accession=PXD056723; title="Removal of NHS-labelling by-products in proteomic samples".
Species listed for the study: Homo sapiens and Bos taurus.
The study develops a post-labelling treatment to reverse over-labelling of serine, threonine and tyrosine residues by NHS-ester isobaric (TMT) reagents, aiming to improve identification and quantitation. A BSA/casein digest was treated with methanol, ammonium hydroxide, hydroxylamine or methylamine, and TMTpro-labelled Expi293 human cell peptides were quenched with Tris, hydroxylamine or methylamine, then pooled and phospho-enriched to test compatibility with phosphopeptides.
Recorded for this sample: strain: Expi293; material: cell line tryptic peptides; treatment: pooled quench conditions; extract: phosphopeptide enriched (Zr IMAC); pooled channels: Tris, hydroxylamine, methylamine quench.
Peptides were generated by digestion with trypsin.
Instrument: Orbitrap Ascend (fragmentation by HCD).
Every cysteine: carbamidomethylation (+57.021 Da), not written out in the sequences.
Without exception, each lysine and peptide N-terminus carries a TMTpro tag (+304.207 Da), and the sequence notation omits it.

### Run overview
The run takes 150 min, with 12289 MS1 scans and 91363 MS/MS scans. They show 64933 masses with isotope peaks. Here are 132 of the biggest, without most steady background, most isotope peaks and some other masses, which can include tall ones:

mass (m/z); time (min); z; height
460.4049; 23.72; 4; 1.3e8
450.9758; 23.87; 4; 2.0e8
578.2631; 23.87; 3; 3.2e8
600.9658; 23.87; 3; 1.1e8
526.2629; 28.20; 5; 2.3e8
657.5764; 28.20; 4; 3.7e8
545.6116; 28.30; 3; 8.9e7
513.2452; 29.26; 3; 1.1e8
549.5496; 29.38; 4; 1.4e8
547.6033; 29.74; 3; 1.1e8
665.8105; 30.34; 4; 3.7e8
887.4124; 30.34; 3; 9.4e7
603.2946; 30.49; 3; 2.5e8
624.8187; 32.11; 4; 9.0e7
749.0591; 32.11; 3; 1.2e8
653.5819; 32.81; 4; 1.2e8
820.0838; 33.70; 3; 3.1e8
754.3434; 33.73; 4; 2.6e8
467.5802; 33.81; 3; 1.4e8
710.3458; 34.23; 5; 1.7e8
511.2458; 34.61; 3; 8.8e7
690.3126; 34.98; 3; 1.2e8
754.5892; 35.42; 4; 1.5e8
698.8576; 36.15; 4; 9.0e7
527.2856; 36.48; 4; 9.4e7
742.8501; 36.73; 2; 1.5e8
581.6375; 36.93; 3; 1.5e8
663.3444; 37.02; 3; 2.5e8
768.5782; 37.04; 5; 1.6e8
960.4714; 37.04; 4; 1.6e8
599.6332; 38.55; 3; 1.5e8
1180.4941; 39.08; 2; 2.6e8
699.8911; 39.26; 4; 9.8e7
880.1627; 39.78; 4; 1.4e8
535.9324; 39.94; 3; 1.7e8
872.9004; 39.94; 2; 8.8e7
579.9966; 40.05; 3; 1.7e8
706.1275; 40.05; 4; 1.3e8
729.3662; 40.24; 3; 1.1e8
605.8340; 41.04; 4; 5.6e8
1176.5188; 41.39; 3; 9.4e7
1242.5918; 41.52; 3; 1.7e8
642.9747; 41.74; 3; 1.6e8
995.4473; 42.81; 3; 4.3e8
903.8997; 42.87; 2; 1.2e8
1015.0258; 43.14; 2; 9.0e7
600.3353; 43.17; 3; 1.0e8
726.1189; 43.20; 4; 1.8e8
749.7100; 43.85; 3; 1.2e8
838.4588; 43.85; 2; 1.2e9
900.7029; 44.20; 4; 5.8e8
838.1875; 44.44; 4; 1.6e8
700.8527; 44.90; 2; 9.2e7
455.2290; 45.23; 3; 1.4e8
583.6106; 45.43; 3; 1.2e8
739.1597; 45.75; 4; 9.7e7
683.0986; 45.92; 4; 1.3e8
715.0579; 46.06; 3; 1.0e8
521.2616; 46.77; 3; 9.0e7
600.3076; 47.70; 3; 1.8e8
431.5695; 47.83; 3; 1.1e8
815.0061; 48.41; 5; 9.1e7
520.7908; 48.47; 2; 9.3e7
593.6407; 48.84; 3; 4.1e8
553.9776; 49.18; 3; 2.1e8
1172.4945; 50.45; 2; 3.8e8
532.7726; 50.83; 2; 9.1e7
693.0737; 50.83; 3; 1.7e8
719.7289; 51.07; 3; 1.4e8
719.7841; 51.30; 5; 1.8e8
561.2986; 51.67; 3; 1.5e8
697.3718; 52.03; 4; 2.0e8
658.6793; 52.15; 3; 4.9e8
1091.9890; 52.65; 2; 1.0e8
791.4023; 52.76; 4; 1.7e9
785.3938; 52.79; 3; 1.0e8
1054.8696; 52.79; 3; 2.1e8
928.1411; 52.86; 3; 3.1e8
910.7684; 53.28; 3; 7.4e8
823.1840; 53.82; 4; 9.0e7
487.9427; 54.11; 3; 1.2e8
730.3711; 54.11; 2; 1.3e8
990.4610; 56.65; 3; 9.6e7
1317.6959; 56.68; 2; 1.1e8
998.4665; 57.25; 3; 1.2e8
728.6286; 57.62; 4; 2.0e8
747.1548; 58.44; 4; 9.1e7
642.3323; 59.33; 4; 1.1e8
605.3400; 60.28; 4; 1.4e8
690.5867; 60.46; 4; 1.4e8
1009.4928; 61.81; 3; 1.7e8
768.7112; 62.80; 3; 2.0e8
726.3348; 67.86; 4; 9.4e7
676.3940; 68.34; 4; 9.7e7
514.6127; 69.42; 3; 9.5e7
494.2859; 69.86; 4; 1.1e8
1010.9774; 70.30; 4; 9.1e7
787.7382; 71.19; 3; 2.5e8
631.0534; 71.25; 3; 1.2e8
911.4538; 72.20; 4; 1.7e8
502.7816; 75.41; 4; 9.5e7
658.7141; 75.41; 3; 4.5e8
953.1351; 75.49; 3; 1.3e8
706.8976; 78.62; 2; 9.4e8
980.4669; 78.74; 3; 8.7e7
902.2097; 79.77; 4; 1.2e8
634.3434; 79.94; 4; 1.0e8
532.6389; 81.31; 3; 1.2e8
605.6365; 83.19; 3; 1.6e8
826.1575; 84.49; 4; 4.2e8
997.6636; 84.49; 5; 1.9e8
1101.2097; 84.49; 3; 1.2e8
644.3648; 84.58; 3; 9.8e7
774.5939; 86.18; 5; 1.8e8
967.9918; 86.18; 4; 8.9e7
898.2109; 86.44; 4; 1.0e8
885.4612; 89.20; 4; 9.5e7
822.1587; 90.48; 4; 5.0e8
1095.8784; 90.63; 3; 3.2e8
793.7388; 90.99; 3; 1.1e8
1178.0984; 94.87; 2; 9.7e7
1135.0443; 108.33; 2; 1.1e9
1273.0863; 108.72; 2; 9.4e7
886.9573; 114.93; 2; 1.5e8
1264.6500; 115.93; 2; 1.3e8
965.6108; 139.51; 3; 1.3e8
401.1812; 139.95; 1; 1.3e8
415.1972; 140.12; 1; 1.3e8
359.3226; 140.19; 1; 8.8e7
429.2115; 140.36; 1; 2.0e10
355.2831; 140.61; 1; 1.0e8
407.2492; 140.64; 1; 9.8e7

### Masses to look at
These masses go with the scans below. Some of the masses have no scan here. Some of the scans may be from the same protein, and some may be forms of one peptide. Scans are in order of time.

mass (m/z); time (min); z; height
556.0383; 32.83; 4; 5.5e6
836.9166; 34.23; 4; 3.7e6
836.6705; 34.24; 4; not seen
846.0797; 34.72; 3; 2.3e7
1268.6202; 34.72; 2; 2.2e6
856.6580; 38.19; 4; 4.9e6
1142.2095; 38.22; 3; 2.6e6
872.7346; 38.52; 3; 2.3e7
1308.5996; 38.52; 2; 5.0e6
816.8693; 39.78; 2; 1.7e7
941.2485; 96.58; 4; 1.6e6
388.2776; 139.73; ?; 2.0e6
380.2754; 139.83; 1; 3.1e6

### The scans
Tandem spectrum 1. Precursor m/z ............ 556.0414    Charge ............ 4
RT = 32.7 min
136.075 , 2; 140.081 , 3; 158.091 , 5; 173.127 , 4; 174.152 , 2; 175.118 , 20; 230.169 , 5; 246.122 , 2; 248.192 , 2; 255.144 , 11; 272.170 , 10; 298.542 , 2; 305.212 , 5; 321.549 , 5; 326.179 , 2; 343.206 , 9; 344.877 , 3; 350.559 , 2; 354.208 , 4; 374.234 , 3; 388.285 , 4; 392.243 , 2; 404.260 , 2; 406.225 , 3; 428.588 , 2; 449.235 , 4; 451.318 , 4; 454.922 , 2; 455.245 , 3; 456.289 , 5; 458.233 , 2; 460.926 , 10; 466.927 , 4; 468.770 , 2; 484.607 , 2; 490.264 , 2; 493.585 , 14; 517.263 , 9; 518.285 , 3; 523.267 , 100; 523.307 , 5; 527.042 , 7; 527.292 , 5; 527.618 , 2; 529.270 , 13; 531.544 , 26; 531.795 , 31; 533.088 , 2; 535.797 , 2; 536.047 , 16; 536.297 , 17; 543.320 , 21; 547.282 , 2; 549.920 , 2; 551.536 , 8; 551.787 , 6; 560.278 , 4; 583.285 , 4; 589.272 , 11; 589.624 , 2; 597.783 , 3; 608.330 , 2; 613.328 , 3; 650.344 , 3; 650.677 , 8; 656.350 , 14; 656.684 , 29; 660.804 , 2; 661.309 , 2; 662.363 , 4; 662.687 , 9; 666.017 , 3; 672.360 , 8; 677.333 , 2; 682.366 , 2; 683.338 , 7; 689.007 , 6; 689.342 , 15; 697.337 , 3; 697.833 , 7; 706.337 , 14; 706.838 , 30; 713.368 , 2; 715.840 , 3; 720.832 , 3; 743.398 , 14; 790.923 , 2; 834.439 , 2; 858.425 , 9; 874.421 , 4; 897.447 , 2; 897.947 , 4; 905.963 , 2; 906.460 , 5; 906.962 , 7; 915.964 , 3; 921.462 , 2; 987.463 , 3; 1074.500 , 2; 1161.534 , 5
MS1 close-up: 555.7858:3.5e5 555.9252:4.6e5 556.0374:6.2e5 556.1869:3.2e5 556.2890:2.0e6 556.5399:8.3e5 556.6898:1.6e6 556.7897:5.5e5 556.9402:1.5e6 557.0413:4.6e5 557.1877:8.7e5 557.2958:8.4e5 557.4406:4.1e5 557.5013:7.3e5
Suggested sequence: KRS[+79.9663]SSEDAESLAPR (confidence 65%); else KRSS[+79.9663]SEDAESLAPR (confidence 25%); else KRSSS[+79.9663]EDAESLAPR (confidence 5%)
The peaks do not settle the modification site.
Source protein: La-related protein 7 (LARP7, Q4G0J3)
Fragment annotation under the best match: 175.118 -> y1, 272.170 -> y2, 343.206 -> y3, 456.289 -> y4, 543.320 -> y5, 672.360 -> y6, 743.398 -> y7, 858.425 -> y8, 987.463 -> y9, 1074.500 -> y10, 1161.534 -> y11, 298.542 -> b2³⁺, 354.208 -> b3³⁺, 682.366 -> b6²⁺, 455.245 -> b6³⁺, 493.585 -> b7³⁺, 517.263 -> b8³⁺, 560.278 -> b9³⁺, 158.091 -> y1-NH3, 255.144 -> y2-NH3, 326.179 -> y3-NH3, 790.923 -> b9-H3PO4²⁺, 834.439 -> b10-H3PO4²⁺, 874.421 -> b10-H2O²⁺, 531.544 -> precursor-H3PO4⁴⁺, 551.536 -> precursor-H2O⁴⁺, 551.787 -> precursor-NH3⁴⁺, 305.212 -> whole tag, 531.795 -> precursor-H3PO4⁴⁺ isotope

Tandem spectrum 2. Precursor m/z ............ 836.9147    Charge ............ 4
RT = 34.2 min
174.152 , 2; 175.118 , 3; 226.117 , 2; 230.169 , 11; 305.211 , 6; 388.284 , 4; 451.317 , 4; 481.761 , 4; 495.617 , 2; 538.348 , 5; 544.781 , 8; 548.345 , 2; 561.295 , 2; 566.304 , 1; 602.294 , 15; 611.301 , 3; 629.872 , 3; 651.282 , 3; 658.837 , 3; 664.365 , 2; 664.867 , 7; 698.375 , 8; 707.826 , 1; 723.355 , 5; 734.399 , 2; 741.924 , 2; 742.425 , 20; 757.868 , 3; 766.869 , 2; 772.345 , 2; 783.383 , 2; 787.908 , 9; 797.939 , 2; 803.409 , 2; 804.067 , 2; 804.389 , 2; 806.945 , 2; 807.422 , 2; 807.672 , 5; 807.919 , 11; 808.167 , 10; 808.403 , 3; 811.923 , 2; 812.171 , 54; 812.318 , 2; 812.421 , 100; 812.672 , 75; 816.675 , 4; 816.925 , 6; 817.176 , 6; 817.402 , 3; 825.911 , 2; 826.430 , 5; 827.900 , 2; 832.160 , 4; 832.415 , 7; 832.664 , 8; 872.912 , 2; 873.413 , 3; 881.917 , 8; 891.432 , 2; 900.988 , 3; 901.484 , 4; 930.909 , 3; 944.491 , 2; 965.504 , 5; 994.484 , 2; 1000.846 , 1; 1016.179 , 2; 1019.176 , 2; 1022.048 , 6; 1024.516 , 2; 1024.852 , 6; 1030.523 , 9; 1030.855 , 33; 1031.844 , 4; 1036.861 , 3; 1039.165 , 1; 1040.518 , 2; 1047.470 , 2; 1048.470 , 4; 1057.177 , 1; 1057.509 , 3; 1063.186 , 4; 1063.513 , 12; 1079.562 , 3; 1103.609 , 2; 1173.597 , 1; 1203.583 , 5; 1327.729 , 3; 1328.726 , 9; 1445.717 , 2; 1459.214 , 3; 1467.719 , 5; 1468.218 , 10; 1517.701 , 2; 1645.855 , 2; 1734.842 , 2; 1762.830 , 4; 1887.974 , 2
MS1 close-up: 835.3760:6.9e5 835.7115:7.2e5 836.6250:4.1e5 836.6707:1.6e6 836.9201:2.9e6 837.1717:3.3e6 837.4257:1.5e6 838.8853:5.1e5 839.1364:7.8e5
Suggested sequence: SRPTSEGS[+79.9663]DIESTEPQKQCSK via the M+1 peak (confidence 90%); else SRPTS[+79.9663]EGSDIESTEPQKQCSK via the M+1 peak (confidence 5%)
The peaks do not settle the modification site.
Source protein: La-related protein 7 (LARP7, Q4G0J3)
Fragment annotation under the best match: 451.317 -> y1, 538.348 -> y2, 698.375 -> y3, 826.430 -> y4, 629.872 -> y5²⁺, 742.425 -> y7²⁺, 806.945 -> y8²⁺, 900.988 -> y10²⁺, 965.504 -> y11²⁺, 1022.048 -> y12²⁺, 1079.562 -> y13²⁺, 548.345 -> b2, 481.761 -> b6²⁺, 651.282 -> b9²⁺, 707.826 -> b10²⁺, 772.345 -> b11²⁺, 930.909 -> b14²⁺, 797.939 -> y8-H2O²⁺, 544.781 -> b8-H3PO4²⁺, 1203.583 -> b9-H3PO4, 602.294 -> b9-H3PO4²⁺, 658.837 -> b10-H3PO4²⁺, 1445.717 -> b11-H3PO4, 723.355 -> b11-H3PO4²⁺, 766.869 -> b12-H3PO4²⁺, 817.402 -> b13-H3PO4²⁺, 1762.830 -> b14-H3PO4, 881.917 -> b14-H3PO4²⁺, 994.484 -> b16-H3PO4²⁺, 812.171 -> precursor-H3PO4⁴⁺, 832.160 -> precursor-H2O⁴⁺, 832.415 -> precursor-NH3⁴⁺, 305.211 -> whole tag, 812.421 -> precursor-H3PO4⁴⁺ isotope, 812.672 -> precursor-H3PO4⁴⁺ 2nd isotope, 832.664 -> precursor-NH3⁴⁺ isotope, 901.484 -> y10²⁺ isotope

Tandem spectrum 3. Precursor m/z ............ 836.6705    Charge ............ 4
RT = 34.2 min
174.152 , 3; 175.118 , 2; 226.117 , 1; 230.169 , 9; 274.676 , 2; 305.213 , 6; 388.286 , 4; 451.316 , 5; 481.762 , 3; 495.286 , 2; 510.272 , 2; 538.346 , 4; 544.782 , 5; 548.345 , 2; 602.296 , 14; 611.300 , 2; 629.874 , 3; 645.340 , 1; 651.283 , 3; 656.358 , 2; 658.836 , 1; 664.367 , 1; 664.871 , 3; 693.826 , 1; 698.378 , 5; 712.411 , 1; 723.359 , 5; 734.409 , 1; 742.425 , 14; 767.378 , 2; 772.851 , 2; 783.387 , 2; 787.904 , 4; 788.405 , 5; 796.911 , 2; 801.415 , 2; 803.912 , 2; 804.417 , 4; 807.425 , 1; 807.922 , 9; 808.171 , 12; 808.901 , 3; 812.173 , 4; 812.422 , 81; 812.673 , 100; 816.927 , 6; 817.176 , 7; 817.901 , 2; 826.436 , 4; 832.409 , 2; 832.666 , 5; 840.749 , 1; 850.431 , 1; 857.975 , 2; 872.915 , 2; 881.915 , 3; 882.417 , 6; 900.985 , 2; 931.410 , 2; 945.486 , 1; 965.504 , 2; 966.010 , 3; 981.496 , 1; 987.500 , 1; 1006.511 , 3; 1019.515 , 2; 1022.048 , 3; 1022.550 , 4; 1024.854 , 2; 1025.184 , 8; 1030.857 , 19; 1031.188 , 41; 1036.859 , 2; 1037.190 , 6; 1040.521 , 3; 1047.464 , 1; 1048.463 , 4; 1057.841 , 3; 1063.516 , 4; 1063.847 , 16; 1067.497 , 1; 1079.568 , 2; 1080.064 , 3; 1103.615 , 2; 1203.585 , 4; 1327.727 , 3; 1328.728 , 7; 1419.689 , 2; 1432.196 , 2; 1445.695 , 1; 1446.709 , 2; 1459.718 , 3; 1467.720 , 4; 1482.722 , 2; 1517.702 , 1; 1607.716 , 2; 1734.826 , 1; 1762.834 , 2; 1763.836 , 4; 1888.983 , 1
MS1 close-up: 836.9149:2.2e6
Suggested sequence: SRPTSEGS[+79.9663]DIESTEPQKQCSK (confidence 98%)
Source protein: La-related protein 7 (LARP7, Q4G0J3)
Fragment annotation: 451.316 -> y1, 538.346 -> y2, 698.378 -> y3, 826.436 -> y4, 629.874 -> y5²⁺, 742.425 -> y7²⁺, 495.286 -> y7³⁺, 900.985 -> y10²⁺, 965.504 -> y11²⁺, 1022.048 -> y12²⁺, 1079.568 -> y13²⁺, 548.345 -> b2, 274.676 -> b2²⁺, 481.762 -> b6²⁺, 510.272 -> b7²⁺, 651.283 -> b9²⁺, 945.486 -> b6-NH3, 544.782 -> b8-H3PO4²⁺, 1203.585 -> b9-H3PO4, 602.296 -> b9-H3PO4²⁺, 658.836 -> b10-H3PO4²⁺, 723.359 -> b11-H3PO4²⁺, 1762.834 -> b14-H3PO4, 881.915 -> b14-H3PO4²⁺, 812.173 -> precursor-H3PO4⁴⁺, 832.409 -> precursor-NH3⁴⁺, 305.213 -> whole tag, 832.666 -> precursor-NH3⁴⁺ isotope, 882.417 -> b14-H3PO4²⁺ isotope, 966.010 -> y11²⁺ isotope, 1022.550 -> y12²⁺ isotope, 1080.064 -> y13²⁺ isotope, 1763.836 -> b14-H3PO4 isotope

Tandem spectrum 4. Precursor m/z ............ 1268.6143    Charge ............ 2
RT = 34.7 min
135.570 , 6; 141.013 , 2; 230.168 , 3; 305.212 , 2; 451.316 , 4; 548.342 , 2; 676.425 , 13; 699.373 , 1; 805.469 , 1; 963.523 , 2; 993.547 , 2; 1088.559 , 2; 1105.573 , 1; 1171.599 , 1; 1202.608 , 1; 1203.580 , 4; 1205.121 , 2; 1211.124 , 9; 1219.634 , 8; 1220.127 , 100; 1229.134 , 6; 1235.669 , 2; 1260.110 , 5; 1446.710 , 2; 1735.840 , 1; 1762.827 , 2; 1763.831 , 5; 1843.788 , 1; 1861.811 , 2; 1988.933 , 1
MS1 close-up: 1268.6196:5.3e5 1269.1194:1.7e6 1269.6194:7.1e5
Suggested sequence: SRPTSEGS[+79.9663]DIESTEPQK (confidence 35%); else SRPTS[+79.9663]EGSDIESTEPQK (confidence 35%); else SRPT[+79.9663]SEGSDIESTEPQK (confidence 15%)
The peaks do not settle the modification site.
Source protein: La-related protein 7 (LARP7, Q4G0J3)
Fragment annotation under the best match: 451.316 -> y1, 676.425 -> y3, 805.469 -> y4, 993.547 -> y6, 1235.669 -> y8, 548.342 -> b2, 1088.559 -> b8-H3PO4, 1203.580 -> b9-H3PO4, 1762.827 -> b14-H3PO4, 1843.788 -> b14-NH3, 1219.634 -> precursor-H3PO4²⁺, 1260.110 -> precursor-NH3²⁺, 305.212 -> whole tag

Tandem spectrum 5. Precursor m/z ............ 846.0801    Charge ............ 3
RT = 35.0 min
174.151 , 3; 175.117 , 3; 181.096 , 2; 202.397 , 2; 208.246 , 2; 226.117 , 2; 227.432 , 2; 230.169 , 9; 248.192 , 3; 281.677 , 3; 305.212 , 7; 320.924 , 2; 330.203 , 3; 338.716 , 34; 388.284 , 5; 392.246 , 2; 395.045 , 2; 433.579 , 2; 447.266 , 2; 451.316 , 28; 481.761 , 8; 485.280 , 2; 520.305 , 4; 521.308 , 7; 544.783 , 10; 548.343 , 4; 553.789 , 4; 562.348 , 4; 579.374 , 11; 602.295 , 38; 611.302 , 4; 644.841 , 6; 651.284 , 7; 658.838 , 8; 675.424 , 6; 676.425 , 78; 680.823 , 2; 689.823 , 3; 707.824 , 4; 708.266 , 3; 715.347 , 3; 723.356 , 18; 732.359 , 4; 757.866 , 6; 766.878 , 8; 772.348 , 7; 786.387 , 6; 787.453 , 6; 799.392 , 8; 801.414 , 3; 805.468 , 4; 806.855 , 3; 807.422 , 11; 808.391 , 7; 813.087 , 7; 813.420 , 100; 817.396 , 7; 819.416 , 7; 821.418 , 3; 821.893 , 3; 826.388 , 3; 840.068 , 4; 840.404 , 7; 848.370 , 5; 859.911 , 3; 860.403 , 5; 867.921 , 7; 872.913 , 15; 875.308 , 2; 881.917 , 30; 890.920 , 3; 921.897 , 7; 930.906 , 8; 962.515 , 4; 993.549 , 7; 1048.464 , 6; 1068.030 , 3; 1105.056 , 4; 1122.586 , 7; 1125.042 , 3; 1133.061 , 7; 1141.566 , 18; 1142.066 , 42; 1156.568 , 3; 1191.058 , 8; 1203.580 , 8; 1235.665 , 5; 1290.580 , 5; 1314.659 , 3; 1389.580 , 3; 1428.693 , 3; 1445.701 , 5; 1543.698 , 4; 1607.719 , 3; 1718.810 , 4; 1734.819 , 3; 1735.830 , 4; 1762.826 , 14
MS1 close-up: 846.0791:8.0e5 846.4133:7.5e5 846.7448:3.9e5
Compared with scan 3, this peptide measures about 807.43 Da lighter. Recurring here: scan 3's b2, b6²⁺, b9²⁺ and y1. Shifted by that mass, divided by the ion's charge: that scan's y7²⁺ to 338.716 (y3²⁺ here).
Suggested sequence: SRPTSEGS[+79.9663]DIESTEPQK (confidence 99%)
Source protein: La-related protein 7 (LARP7, Q4G0J3)
Fragment annotation: 451.316 -> y1, 579.374 -> y2, 676.425 -> y3, 338.716 -> y3²⁺, 805.468 -> y4, 993.549 -> y6, 1122.586 -> y7, 1235.665 -> y8, 392.246 -> b1, 548.343 -> b2, 962.515 -> b6, 481.761 -> b6²⁺, 651.284 -> b9²⁺, 707.824 -> b10²⁺, 772.348 -> b11²⁺, 930.906 -> b14²⁺, 562.348 -> y2-NH3, 281.677 -> y2-NH3²⁺, 330.203 -> y3-NH3²⁺, 787.453 -> y4-H2O, 544.783 -> b8-H3PO4²⁺, 1203.580 -> b9-H3PO4, 602.295 -> b9-H3PO4²⁺, 658.838 -> b10-H3PO4²⁺, 1445.701 -> b11-H3PO4, 723.356 -> b11-H3PO4²⁺, 766.878 -> b12-H3PO4²⁺, 806.855 -> b12-H2O²⁺, 817.396 -> b13-H3PO4²⁺, 1762.826 -> b14-H3PO4, 881.917 -> b14-H3PO4²⁺, 921.897 -> b14-H2O²⁺, 813.420 -> precursor-H3PO4³⁺, 840.068 -> precursor-H2O³⁺, 840.404 -> precursor-NH3³⁺, 226.117 -> PQ internal, 305.212 -> whole tag

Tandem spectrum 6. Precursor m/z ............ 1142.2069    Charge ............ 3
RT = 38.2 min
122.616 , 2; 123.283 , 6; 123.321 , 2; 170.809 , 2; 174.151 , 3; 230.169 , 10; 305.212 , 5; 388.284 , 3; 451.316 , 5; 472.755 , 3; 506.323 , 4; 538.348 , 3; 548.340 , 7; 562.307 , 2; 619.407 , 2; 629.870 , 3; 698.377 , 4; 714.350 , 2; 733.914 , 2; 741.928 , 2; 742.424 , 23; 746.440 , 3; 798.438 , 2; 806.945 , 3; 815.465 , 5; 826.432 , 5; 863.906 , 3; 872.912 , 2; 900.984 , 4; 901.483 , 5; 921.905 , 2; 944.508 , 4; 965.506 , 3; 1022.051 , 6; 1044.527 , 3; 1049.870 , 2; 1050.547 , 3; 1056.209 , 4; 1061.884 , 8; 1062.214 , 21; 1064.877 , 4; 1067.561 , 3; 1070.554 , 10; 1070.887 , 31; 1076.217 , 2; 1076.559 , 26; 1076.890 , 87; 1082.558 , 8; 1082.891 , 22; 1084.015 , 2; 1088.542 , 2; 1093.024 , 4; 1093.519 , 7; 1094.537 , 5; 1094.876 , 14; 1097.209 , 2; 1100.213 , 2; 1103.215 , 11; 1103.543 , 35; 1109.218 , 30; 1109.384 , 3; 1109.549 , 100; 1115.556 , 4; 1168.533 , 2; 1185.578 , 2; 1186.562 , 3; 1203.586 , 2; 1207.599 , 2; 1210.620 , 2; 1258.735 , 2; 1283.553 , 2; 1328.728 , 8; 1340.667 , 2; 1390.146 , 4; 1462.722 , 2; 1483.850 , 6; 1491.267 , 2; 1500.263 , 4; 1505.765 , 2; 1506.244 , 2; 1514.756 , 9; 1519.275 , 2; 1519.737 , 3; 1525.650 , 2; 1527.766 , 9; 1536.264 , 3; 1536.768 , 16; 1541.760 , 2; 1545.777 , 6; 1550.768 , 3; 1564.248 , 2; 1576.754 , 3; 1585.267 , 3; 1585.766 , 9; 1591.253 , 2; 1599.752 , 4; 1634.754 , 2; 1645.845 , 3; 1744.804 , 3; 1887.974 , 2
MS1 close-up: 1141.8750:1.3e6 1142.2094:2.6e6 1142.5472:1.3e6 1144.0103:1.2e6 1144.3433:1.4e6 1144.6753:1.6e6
Suggested sequence: SRPTS[+79.9663]EGS[+79.9663]DIESTEPQKQCSK via the M+1 peak (confidence 80%); else SRPTS[+79.9663]EGSDIES[+79.9663]TEPQKQCSK via the M+1 peak (confidence 10%)
The peaks do not settle the modification site.
Source protein: La-related protein 7 (LARP7, Q4G0J3)
Fragment annotation under the best match: 451.316 -> y1, 538.348 -> y2, 698.377 -> y3, 826.432 -> y4, 1258.735 -> y5, 629.870 -> y5²⁺, 1483.850 -> y7, 742.424 -> y7²⁺, 806.945 -> y8²⁺, 900.984 -> y10²⁺, 965.506 -> y11²⁺, 1022.051 -> y12²⁺, 548.340 -> b2, 746.440 -> b4, 733.914 -> y7-NH3²⁺, 798.438 -> y8-NH3²⁺, 1070.554 -> y13-H2O²⁺, 815.465 -> b5-H3PO4, 944.508 -> b6-H3PO4, 472.755 -> b6-H3PO4²⁺, 1283.553 -> b9-H3PO4, 921.905 -> b14-H3PO4²⁺, 1109.218 -> precursor-H3PO4³⁺, 305.212 -> whole tag, 901.483 -> y10²⁺ isotope, 1109.549 -> precursor-H3PO4³⁺ isotope

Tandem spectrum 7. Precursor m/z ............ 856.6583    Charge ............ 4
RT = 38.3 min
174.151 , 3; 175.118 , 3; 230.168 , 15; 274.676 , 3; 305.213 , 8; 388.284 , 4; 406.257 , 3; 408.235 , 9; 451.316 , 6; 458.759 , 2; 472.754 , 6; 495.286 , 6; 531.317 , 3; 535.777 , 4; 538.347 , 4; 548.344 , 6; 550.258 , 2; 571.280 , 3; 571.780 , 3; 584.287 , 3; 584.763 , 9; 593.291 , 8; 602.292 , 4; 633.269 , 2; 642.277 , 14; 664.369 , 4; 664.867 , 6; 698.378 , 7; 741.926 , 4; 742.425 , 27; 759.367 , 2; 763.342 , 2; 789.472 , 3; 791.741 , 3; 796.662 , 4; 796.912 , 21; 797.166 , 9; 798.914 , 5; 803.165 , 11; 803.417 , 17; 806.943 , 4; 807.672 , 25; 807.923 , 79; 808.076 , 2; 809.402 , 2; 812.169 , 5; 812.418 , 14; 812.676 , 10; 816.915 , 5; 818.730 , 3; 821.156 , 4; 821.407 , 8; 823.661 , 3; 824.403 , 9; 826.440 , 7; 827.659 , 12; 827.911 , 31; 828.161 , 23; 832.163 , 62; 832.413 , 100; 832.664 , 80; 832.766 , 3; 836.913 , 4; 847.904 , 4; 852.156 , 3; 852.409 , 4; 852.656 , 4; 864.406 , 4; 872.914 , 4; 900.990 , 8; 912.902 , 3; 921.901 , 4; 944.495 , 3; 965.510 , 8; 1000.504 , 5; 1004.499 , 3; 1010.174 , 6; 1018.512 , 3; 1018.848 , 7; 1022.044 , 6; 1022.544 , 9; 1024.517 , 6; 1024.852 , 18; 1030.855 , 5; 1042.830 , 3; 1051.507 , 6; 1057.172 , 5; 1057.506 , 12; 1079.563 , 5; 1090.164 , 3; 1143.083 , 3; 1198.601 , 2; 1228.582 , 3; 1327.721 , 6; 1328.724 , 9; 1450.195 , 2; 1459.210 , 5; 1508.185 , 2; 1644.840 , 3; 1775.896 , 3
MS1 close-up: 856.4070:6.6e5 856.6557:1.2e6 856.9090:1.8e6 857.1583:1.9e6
Against scan 3, this peptide measures about 79.95 Da heavier. Recurring here: that scan's y3, y4, y7²⁺, y7³⁺, y10²⁺, y11²⁺, y12²⁺ and y13²⁺. Shifted by that mass, divided by the ion's charge: that scan's b7²⁺ to 550.258.
Suggested sequence: SRPTS[+79.9663]EGS[+79.9663]DIESTEPQKQCSK (confidence 70%); else SRPT[+79.9663]SEGS[+79.9663]DIESTEPQKQCSK (confidence 25%)
The peaks do not settle the modification site.
Source protein: La-related protein 7 (LARP7, Q4G0J3)
Fragment annotation under the best match: 451.316 -> y1, 538.347 -> y2, 698.378 -> y3, 826.440 -> y4, 742.425 -> y7²⁺, 495.286 -> y7³⁺, 806.943 -> y8²⁺, 900.990 -> y10²⁺, 965.510 -> y11²⁺, 1022.044 -> y12²⁺, 1079.563 -> y13²⁺, 548.344 -> b2, 274.676 -> b2²⁺, 550.258 -> b7²⁺, 809.402 -> y4-NH3, 1508.185 -> y20-NH3²⁺, 531.317 -> b2-NH3, 408.235 -> b5-H3PO4²⁺, 944.495 -> b6-H3PO4, 472.754 -> b6-H3PO4²⁺, 584.763 -> b8-H3PO4²⁺, 642.277 -> b9-H3PO4²⁺, 763.342 -> b11-H3PO4²⁺, 921.901 -> b14-H3PO4²⁺, 832.163 -> precursor-H3PO4⁴⁺, 852.156 -> precursor-H2O⁴⁺, 852.409 -> precursor-NH3⁴⁺, 305.213 -> whole tag, 832.413 -> precursor-H3PO4⁴⁺ isotope, 832.664 -> precursor-H3PO4⁴⁺ 2nd isotope, 852.656 -> precursor-NH3⁴⁺ isotope, 1022.544 -> y12²⁺ isotope

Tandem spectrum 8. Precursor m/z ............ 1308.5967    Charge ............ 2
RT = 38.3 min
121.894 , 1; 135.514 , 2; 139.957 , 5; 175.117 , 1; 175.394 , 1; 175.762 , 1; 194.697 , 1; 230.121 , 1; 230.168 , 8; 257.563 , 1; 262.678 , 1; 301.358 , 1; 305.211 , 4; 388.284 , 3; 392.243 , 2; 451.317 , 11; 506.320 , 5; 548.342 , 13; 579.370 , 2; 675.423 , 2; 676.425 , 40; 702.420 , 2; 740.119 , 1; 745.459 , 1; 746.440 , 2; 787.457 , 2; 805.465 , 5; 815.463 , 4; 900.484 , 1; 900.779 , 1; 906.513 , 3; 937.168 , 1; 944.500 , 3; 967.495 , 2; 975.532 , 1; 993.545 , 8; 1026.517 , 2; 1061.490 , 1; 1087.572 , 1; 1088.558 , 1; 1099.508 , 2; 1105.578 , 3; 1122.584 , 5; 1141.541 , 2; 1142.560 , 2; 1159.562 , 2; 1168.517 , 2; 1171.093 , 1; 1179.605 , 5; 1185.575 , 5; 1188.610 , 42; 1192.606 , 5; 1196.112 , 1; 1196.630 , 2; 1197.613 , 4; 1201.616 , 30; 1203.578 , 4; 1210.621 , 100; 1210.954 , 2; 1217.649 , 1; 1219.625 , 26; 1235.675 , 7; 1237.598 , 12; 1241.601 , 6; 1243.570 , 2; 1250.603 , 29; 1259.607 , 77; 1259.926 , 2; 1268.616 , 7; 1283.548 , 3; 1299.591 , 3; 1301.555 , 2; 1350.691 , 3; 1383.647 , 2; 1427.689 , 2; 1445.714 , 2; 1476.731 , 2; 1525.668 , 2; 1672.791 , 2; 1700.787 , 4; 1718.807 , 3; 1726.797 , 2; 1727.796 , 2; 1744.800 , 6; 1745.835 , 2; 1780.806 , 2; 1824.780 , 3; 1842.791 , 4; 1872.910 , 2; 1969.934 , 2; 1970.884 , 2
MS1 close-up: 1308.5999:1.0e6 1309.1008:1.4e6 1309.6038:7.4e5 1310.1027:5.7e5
Against scan 5, the neutral mass is about 79.96 Da heavier. Shared peaks include that scan's b2, y1, y2, y3, y4, y6, y7 and y8.
Suggested sequence: SRPTS[+79.9663]EGS[+79.9663]DIESTEPQK (confidence 95%)
Source protein: La-related protein 7 (LARP7, Q4G0J3)
Fragment annotation: 451.317 -> y1, 579.370 -> y2, 676.425 -> y3, 805.465 -> y4, 906.513 -> y5, 993.545 -> y6, 1122.584 -> y7, 1235.675 -> y8, 1350.691 -> y9, 392.243 -> b1, 548.342 -> b2, 746.440 -> b4, 1099.508 -> b7, 787.457 -> y4-H2O, 975.532 -> y6-H2O, 1217.649 -> y8-H2O, 1476.731 -> y11-H3PO4, 1970.884 -> y15-H3PO4, 815.463 -> b5-H3PO4, 944.500 -> b6-H3PO4, 1168.517 -> b8-H3PO4, 1283.548 -> b9-H3PO4, 1525.668 -> b11-H3PO4, 1842.791 -> b14-H3PO4, 1259.607 -> precursor-H3PO4²⁺, 1299.591 -> precursor-H2O²⁺, 305.211 -> whole tag

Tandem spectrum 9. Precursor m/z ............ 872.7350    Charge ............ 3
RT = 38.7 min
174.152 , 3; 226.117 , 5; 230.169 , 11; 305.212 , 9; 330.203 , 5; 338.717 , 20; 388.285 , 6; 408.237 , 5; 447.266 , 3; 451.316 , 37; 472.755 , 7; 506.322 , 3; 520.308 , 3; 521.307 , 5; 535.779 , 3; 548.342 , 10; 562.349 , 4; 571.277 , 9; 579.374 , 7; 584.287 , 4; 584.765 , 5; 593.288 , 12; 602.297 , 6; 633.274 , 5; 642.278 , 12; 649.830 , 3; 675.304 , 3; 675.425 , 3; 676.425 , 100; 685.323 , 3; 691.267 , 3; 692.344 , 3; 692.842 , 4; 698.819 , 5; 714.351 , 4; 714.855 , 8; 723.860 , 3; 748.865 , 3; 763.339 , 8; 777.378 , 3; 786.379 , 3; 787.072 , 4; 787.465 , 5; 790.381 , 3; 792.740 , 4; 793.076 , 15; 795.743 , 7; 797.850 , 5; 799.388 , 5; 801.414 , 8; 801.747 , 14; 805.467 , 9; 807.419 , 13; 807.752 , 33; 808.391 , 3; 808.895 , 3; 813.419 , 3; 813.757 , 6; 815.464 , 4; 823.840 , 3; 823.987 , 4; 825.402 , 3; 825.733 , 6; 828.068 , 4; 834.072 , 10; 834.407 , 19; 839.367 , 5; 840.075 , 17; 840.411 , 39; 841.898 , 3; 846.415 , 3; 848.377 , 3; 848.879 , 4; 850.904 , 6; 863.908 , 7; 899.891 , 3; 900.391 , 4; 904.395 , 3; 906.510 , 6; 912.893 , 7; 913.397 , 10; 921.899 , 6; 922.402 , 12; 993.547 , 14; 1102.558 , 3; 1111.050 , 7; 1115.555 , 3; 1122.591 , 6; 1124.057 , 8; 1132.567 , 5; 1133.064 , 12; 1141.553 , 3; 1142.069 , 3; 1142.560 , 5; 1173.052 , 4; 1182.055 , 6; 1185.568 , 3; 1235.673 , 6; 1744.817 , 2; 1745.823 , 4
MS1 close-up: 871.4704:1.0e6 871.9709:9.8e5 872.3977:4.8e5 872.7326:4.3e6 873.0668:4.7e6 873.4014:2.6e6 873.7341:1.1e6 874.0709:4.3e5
The same neutral mass as scan 8, in a different charge state and at about the same time. Shared peaks include that scan's y1, y2, y3, y4, y5, y6, y7 and y8.
Suggested sequence: SRPTS[+79.9663]EGS[+79.9663]DIESTEPQK (confidence 70%); else SRPT[+79.9663]SEGS[+79.9663]DIESTEPQK (confidence 20%); else S[+79.9663]RPTSEGS[+79.9663]DIESTEPQK (confidence 5%)
The peaks do not settle the modification site.
Source protein: La-related protein 7 (LARP7, Q4G0J3)
Fragment annotation under the best match: 451.316 -> y1, 579.374 -> y2, 676.425 -> y3, 338.717 -> y3²⁺, 805.467 -> y4, 906.510 -> y5, 993.547 -> y6, 1122.591 -> y7, 1235.673 -> y8, 548.342 -> b2, 691.267 -> b9²⁺, 562.349 -> y2-NH3, 330.203 -> y3-NH3²⁺, 787.465 -> y4-H2O, 815.464 -> b5-H3PO4, 408.237 -> b5-H3PO4²⁺, 472.755 -> b6-H3PO4²⁺, 584.765 -> b8-H3PO4²⁺, 642.278 -> b9-H3PO4²⁺, 698.819 -> b10-H3PO4²⁺, 763.339 -> b11-H3PO4²⁺, 921.899 -> b14-H3PO4²⁺, 840.075 -> precursor-H3PO4³⁺, 305.212 -> whole tag, 840.411 -> precursor-H3PO4³⁺ isotope, 922.402 -> b14-H3PO4²⁺ isotope

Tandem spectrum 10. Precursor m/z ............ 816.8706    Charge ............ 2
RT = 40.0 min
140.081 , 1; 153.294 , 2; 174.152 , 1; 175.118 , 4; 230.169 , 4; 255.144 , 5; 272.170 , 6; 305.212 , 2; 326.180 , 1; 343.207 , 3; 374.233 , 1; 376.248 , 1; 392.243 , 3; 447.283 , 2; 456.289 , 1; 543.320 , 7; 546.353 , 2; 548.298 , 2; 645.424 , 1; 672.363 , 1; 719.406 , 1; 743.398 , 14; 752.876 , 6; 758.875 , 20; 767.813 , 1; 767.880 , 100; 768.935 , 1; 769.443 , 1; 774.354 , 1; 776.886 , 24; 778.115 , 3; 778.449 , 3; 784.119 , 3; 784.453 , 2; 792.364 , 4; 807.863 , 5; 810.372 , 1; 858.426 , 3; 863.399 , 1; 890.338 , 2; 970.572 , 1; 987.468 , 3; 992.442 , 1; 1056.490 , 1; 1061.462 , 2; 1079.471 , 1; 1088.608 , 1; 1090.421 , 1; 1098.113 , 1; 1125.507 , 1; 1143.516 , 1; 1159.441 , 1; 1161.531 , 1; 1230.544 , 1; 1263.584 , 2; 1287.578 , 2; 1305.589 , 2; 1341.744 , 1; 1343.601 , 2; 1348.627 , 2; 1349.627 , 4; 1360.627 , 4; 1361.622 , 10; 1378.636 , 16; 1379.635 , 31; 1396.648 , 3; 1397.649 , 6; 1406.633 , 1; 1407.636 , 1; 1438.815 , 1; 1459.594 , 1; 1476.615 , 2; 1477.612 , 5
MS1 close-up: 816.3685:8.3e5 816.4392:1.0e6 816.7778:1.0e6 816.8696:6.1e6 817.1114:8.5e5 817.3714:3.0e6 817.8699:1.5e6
Suggested sequence: SSS[+79.9663]EDAESLAPR (confidence 50%); else S[+79.9663]SSEDAESLAPR (confidence 25%); else SS[+79.9663]SEDAESLAPR (confidence 20%)
The peaks do not settle the modification site.
Source protein: La-related protein 7 (LARP7, Q4G0J3)
Fragment annotation under the best match: 175.118 -> y1, 272.170 -> y2, 343.207 -> y3, 456.289 -> y4, 543.320 -> y5, 672.363 -> y6, 743.398 -> y7, 858.426 -> y8, 987.468 -> y9, 392.243 -> b1, 890.338 -> b5, 1090.421 -> b7, 255.144 -> y2-NH3, 326.180 -> y3-NH3, 1056.490 -> y10-H3PO4, 1143.516 -> y11-H3PO4, 548.298 -> b3-H3PO4, 792.364 -> b5-H3PO4, 863.399 -> b6-H3PO4, 992.442 -> b7-H3PO4, 1079.471 -> b8-H3PO4, 1159.441 -> b8-H2O, 1263.584 -> b10-H3PO4, 767.880 -> precursor-H3PO4²⁺, 807.863 -> precursor-H2O²⁺, 305.212 -> whole tag

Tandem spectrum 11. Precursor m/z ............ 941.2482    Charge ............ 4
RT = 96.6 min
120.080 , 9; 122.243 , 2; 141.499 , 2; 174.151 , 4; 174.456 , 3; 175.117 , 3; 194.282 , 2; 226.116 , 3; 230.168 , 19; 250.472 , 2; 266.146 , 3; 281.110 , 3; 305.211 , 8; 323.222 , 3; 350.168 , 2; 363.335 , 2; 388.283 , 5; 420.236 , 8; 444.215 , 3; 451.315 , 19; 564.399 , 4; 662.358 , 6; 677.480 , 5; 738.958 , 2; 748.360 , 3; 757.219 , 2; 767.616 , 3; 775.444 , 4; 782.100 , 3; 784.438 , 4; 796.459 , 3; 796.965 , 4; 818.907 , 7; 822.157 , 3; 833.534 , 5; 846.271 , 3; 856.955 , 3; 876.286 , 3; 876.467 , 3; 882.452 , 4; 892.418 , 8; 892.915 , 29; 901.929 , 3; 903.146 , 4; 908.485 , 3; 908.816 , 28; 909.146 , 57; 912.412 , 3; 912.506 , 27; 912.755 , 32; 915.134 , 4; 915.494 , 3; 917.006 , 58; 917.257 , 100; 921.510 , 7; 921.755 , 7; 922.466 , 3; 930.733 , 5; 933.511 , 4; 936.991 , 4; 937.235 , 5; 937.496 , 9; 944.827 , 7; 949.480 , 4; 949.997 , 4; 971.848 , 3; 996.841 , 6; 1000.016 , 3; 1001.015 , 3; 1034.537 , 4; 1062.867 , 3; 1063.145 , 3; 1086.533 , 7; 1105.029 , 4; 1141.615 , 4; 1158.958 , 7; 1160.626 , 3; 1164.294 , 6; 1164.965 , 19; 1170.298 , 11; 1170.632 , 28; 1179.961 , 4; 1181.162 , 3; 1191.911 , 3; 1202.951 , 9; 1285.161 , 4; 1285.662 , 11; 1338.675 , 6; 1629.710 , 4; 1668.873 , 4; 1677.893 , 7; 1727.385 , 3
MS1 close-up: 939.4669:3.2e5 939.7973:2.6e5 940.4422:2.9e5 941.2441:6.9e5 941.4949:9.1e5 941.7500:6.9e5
Suggested sequence: DIEISTEEEKDTGDLKDSS[+79.9663]LLK (confidence 45%); else DIEISTEEEKDTGDLKDS[+79.9663]SLLK (confidence 40%)
The peaks do not settle the modification site.
Source protein: La-related protein 7 (LARP7, Q4G0J3)
Fragment annotation under the best match: 451.315 -> y1, 564.399 -> y2, 677.480 -> y3, 796.459 -> y8²⁺, 420.236 -> b1, 662.358 -> b3, 775.444 -> b4, 949.480 -> b11²⁺, 1000.016 -> b12²⁺, 833.534 -> y5-H3PO4, 936.991 -> precursor-NH3⁴⁺, 305.211 -> whole tag, 796.965 -> y8²⁺ isotope, 937.235 -> precursor-NH3⁴⁺ isotope

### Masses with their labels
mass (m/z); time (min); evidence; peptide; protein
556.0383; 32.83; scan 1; KRS[+79.9663]SSEDAESLAPR (site uncertain); LARP7
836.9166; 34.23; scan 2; SRPTSEGS[+79.9663]DIESTEPQKQCSK via the M+1 peak (site uncertain); LARP7
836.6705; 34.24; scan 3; SRPTSEGS[+79.9663]DIESTEPQKQCSK; LARP7
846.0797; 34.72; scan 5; SRPTSEGS[+79.9663]DIESTEPQK; LARP7
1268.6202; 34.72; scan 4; SRPTSEGS[+79.9663]DIESTEPQK (site uncertain); LARP7
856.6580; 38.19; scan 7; SRPTS[+79.9663]EGS[+79.9663]DIESTEPQKQCSK (site uncertain); LARP7
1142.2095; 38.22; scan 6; SRPTS[+79.9663]EGS[+79.9663]DIESTEPQKQCSK via the M+1 peak (site uncertain); LARP7
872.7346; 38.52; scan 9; SRPTS[+79.9663]EGS[+79.9663]DIESTEPQK (site uncertain); LARP7
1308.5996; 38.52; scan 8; SRPTS[+79.9663]EGS[+79.9663]DIESTEPQK; LARP7
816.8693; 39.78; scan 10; SSS[+79.9663]EDAESLAPR (site uncertain); LARP7
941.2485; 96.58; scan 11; DIEISTEEEKDTGDLKDSS[+79.9663]LLK (site uncertain); LARP7
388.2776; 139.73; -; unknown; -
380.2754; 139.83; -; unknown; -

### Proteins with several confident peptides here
- Scans 1, 2, 3, 4, 5, 6, 7, 8, 9, 10 and 11: 5 peptides of La-related protein 7 (LARP7, Q4G0J3). These scans cover residues 254-274, 296-309 and 333-354 of its 582 residues.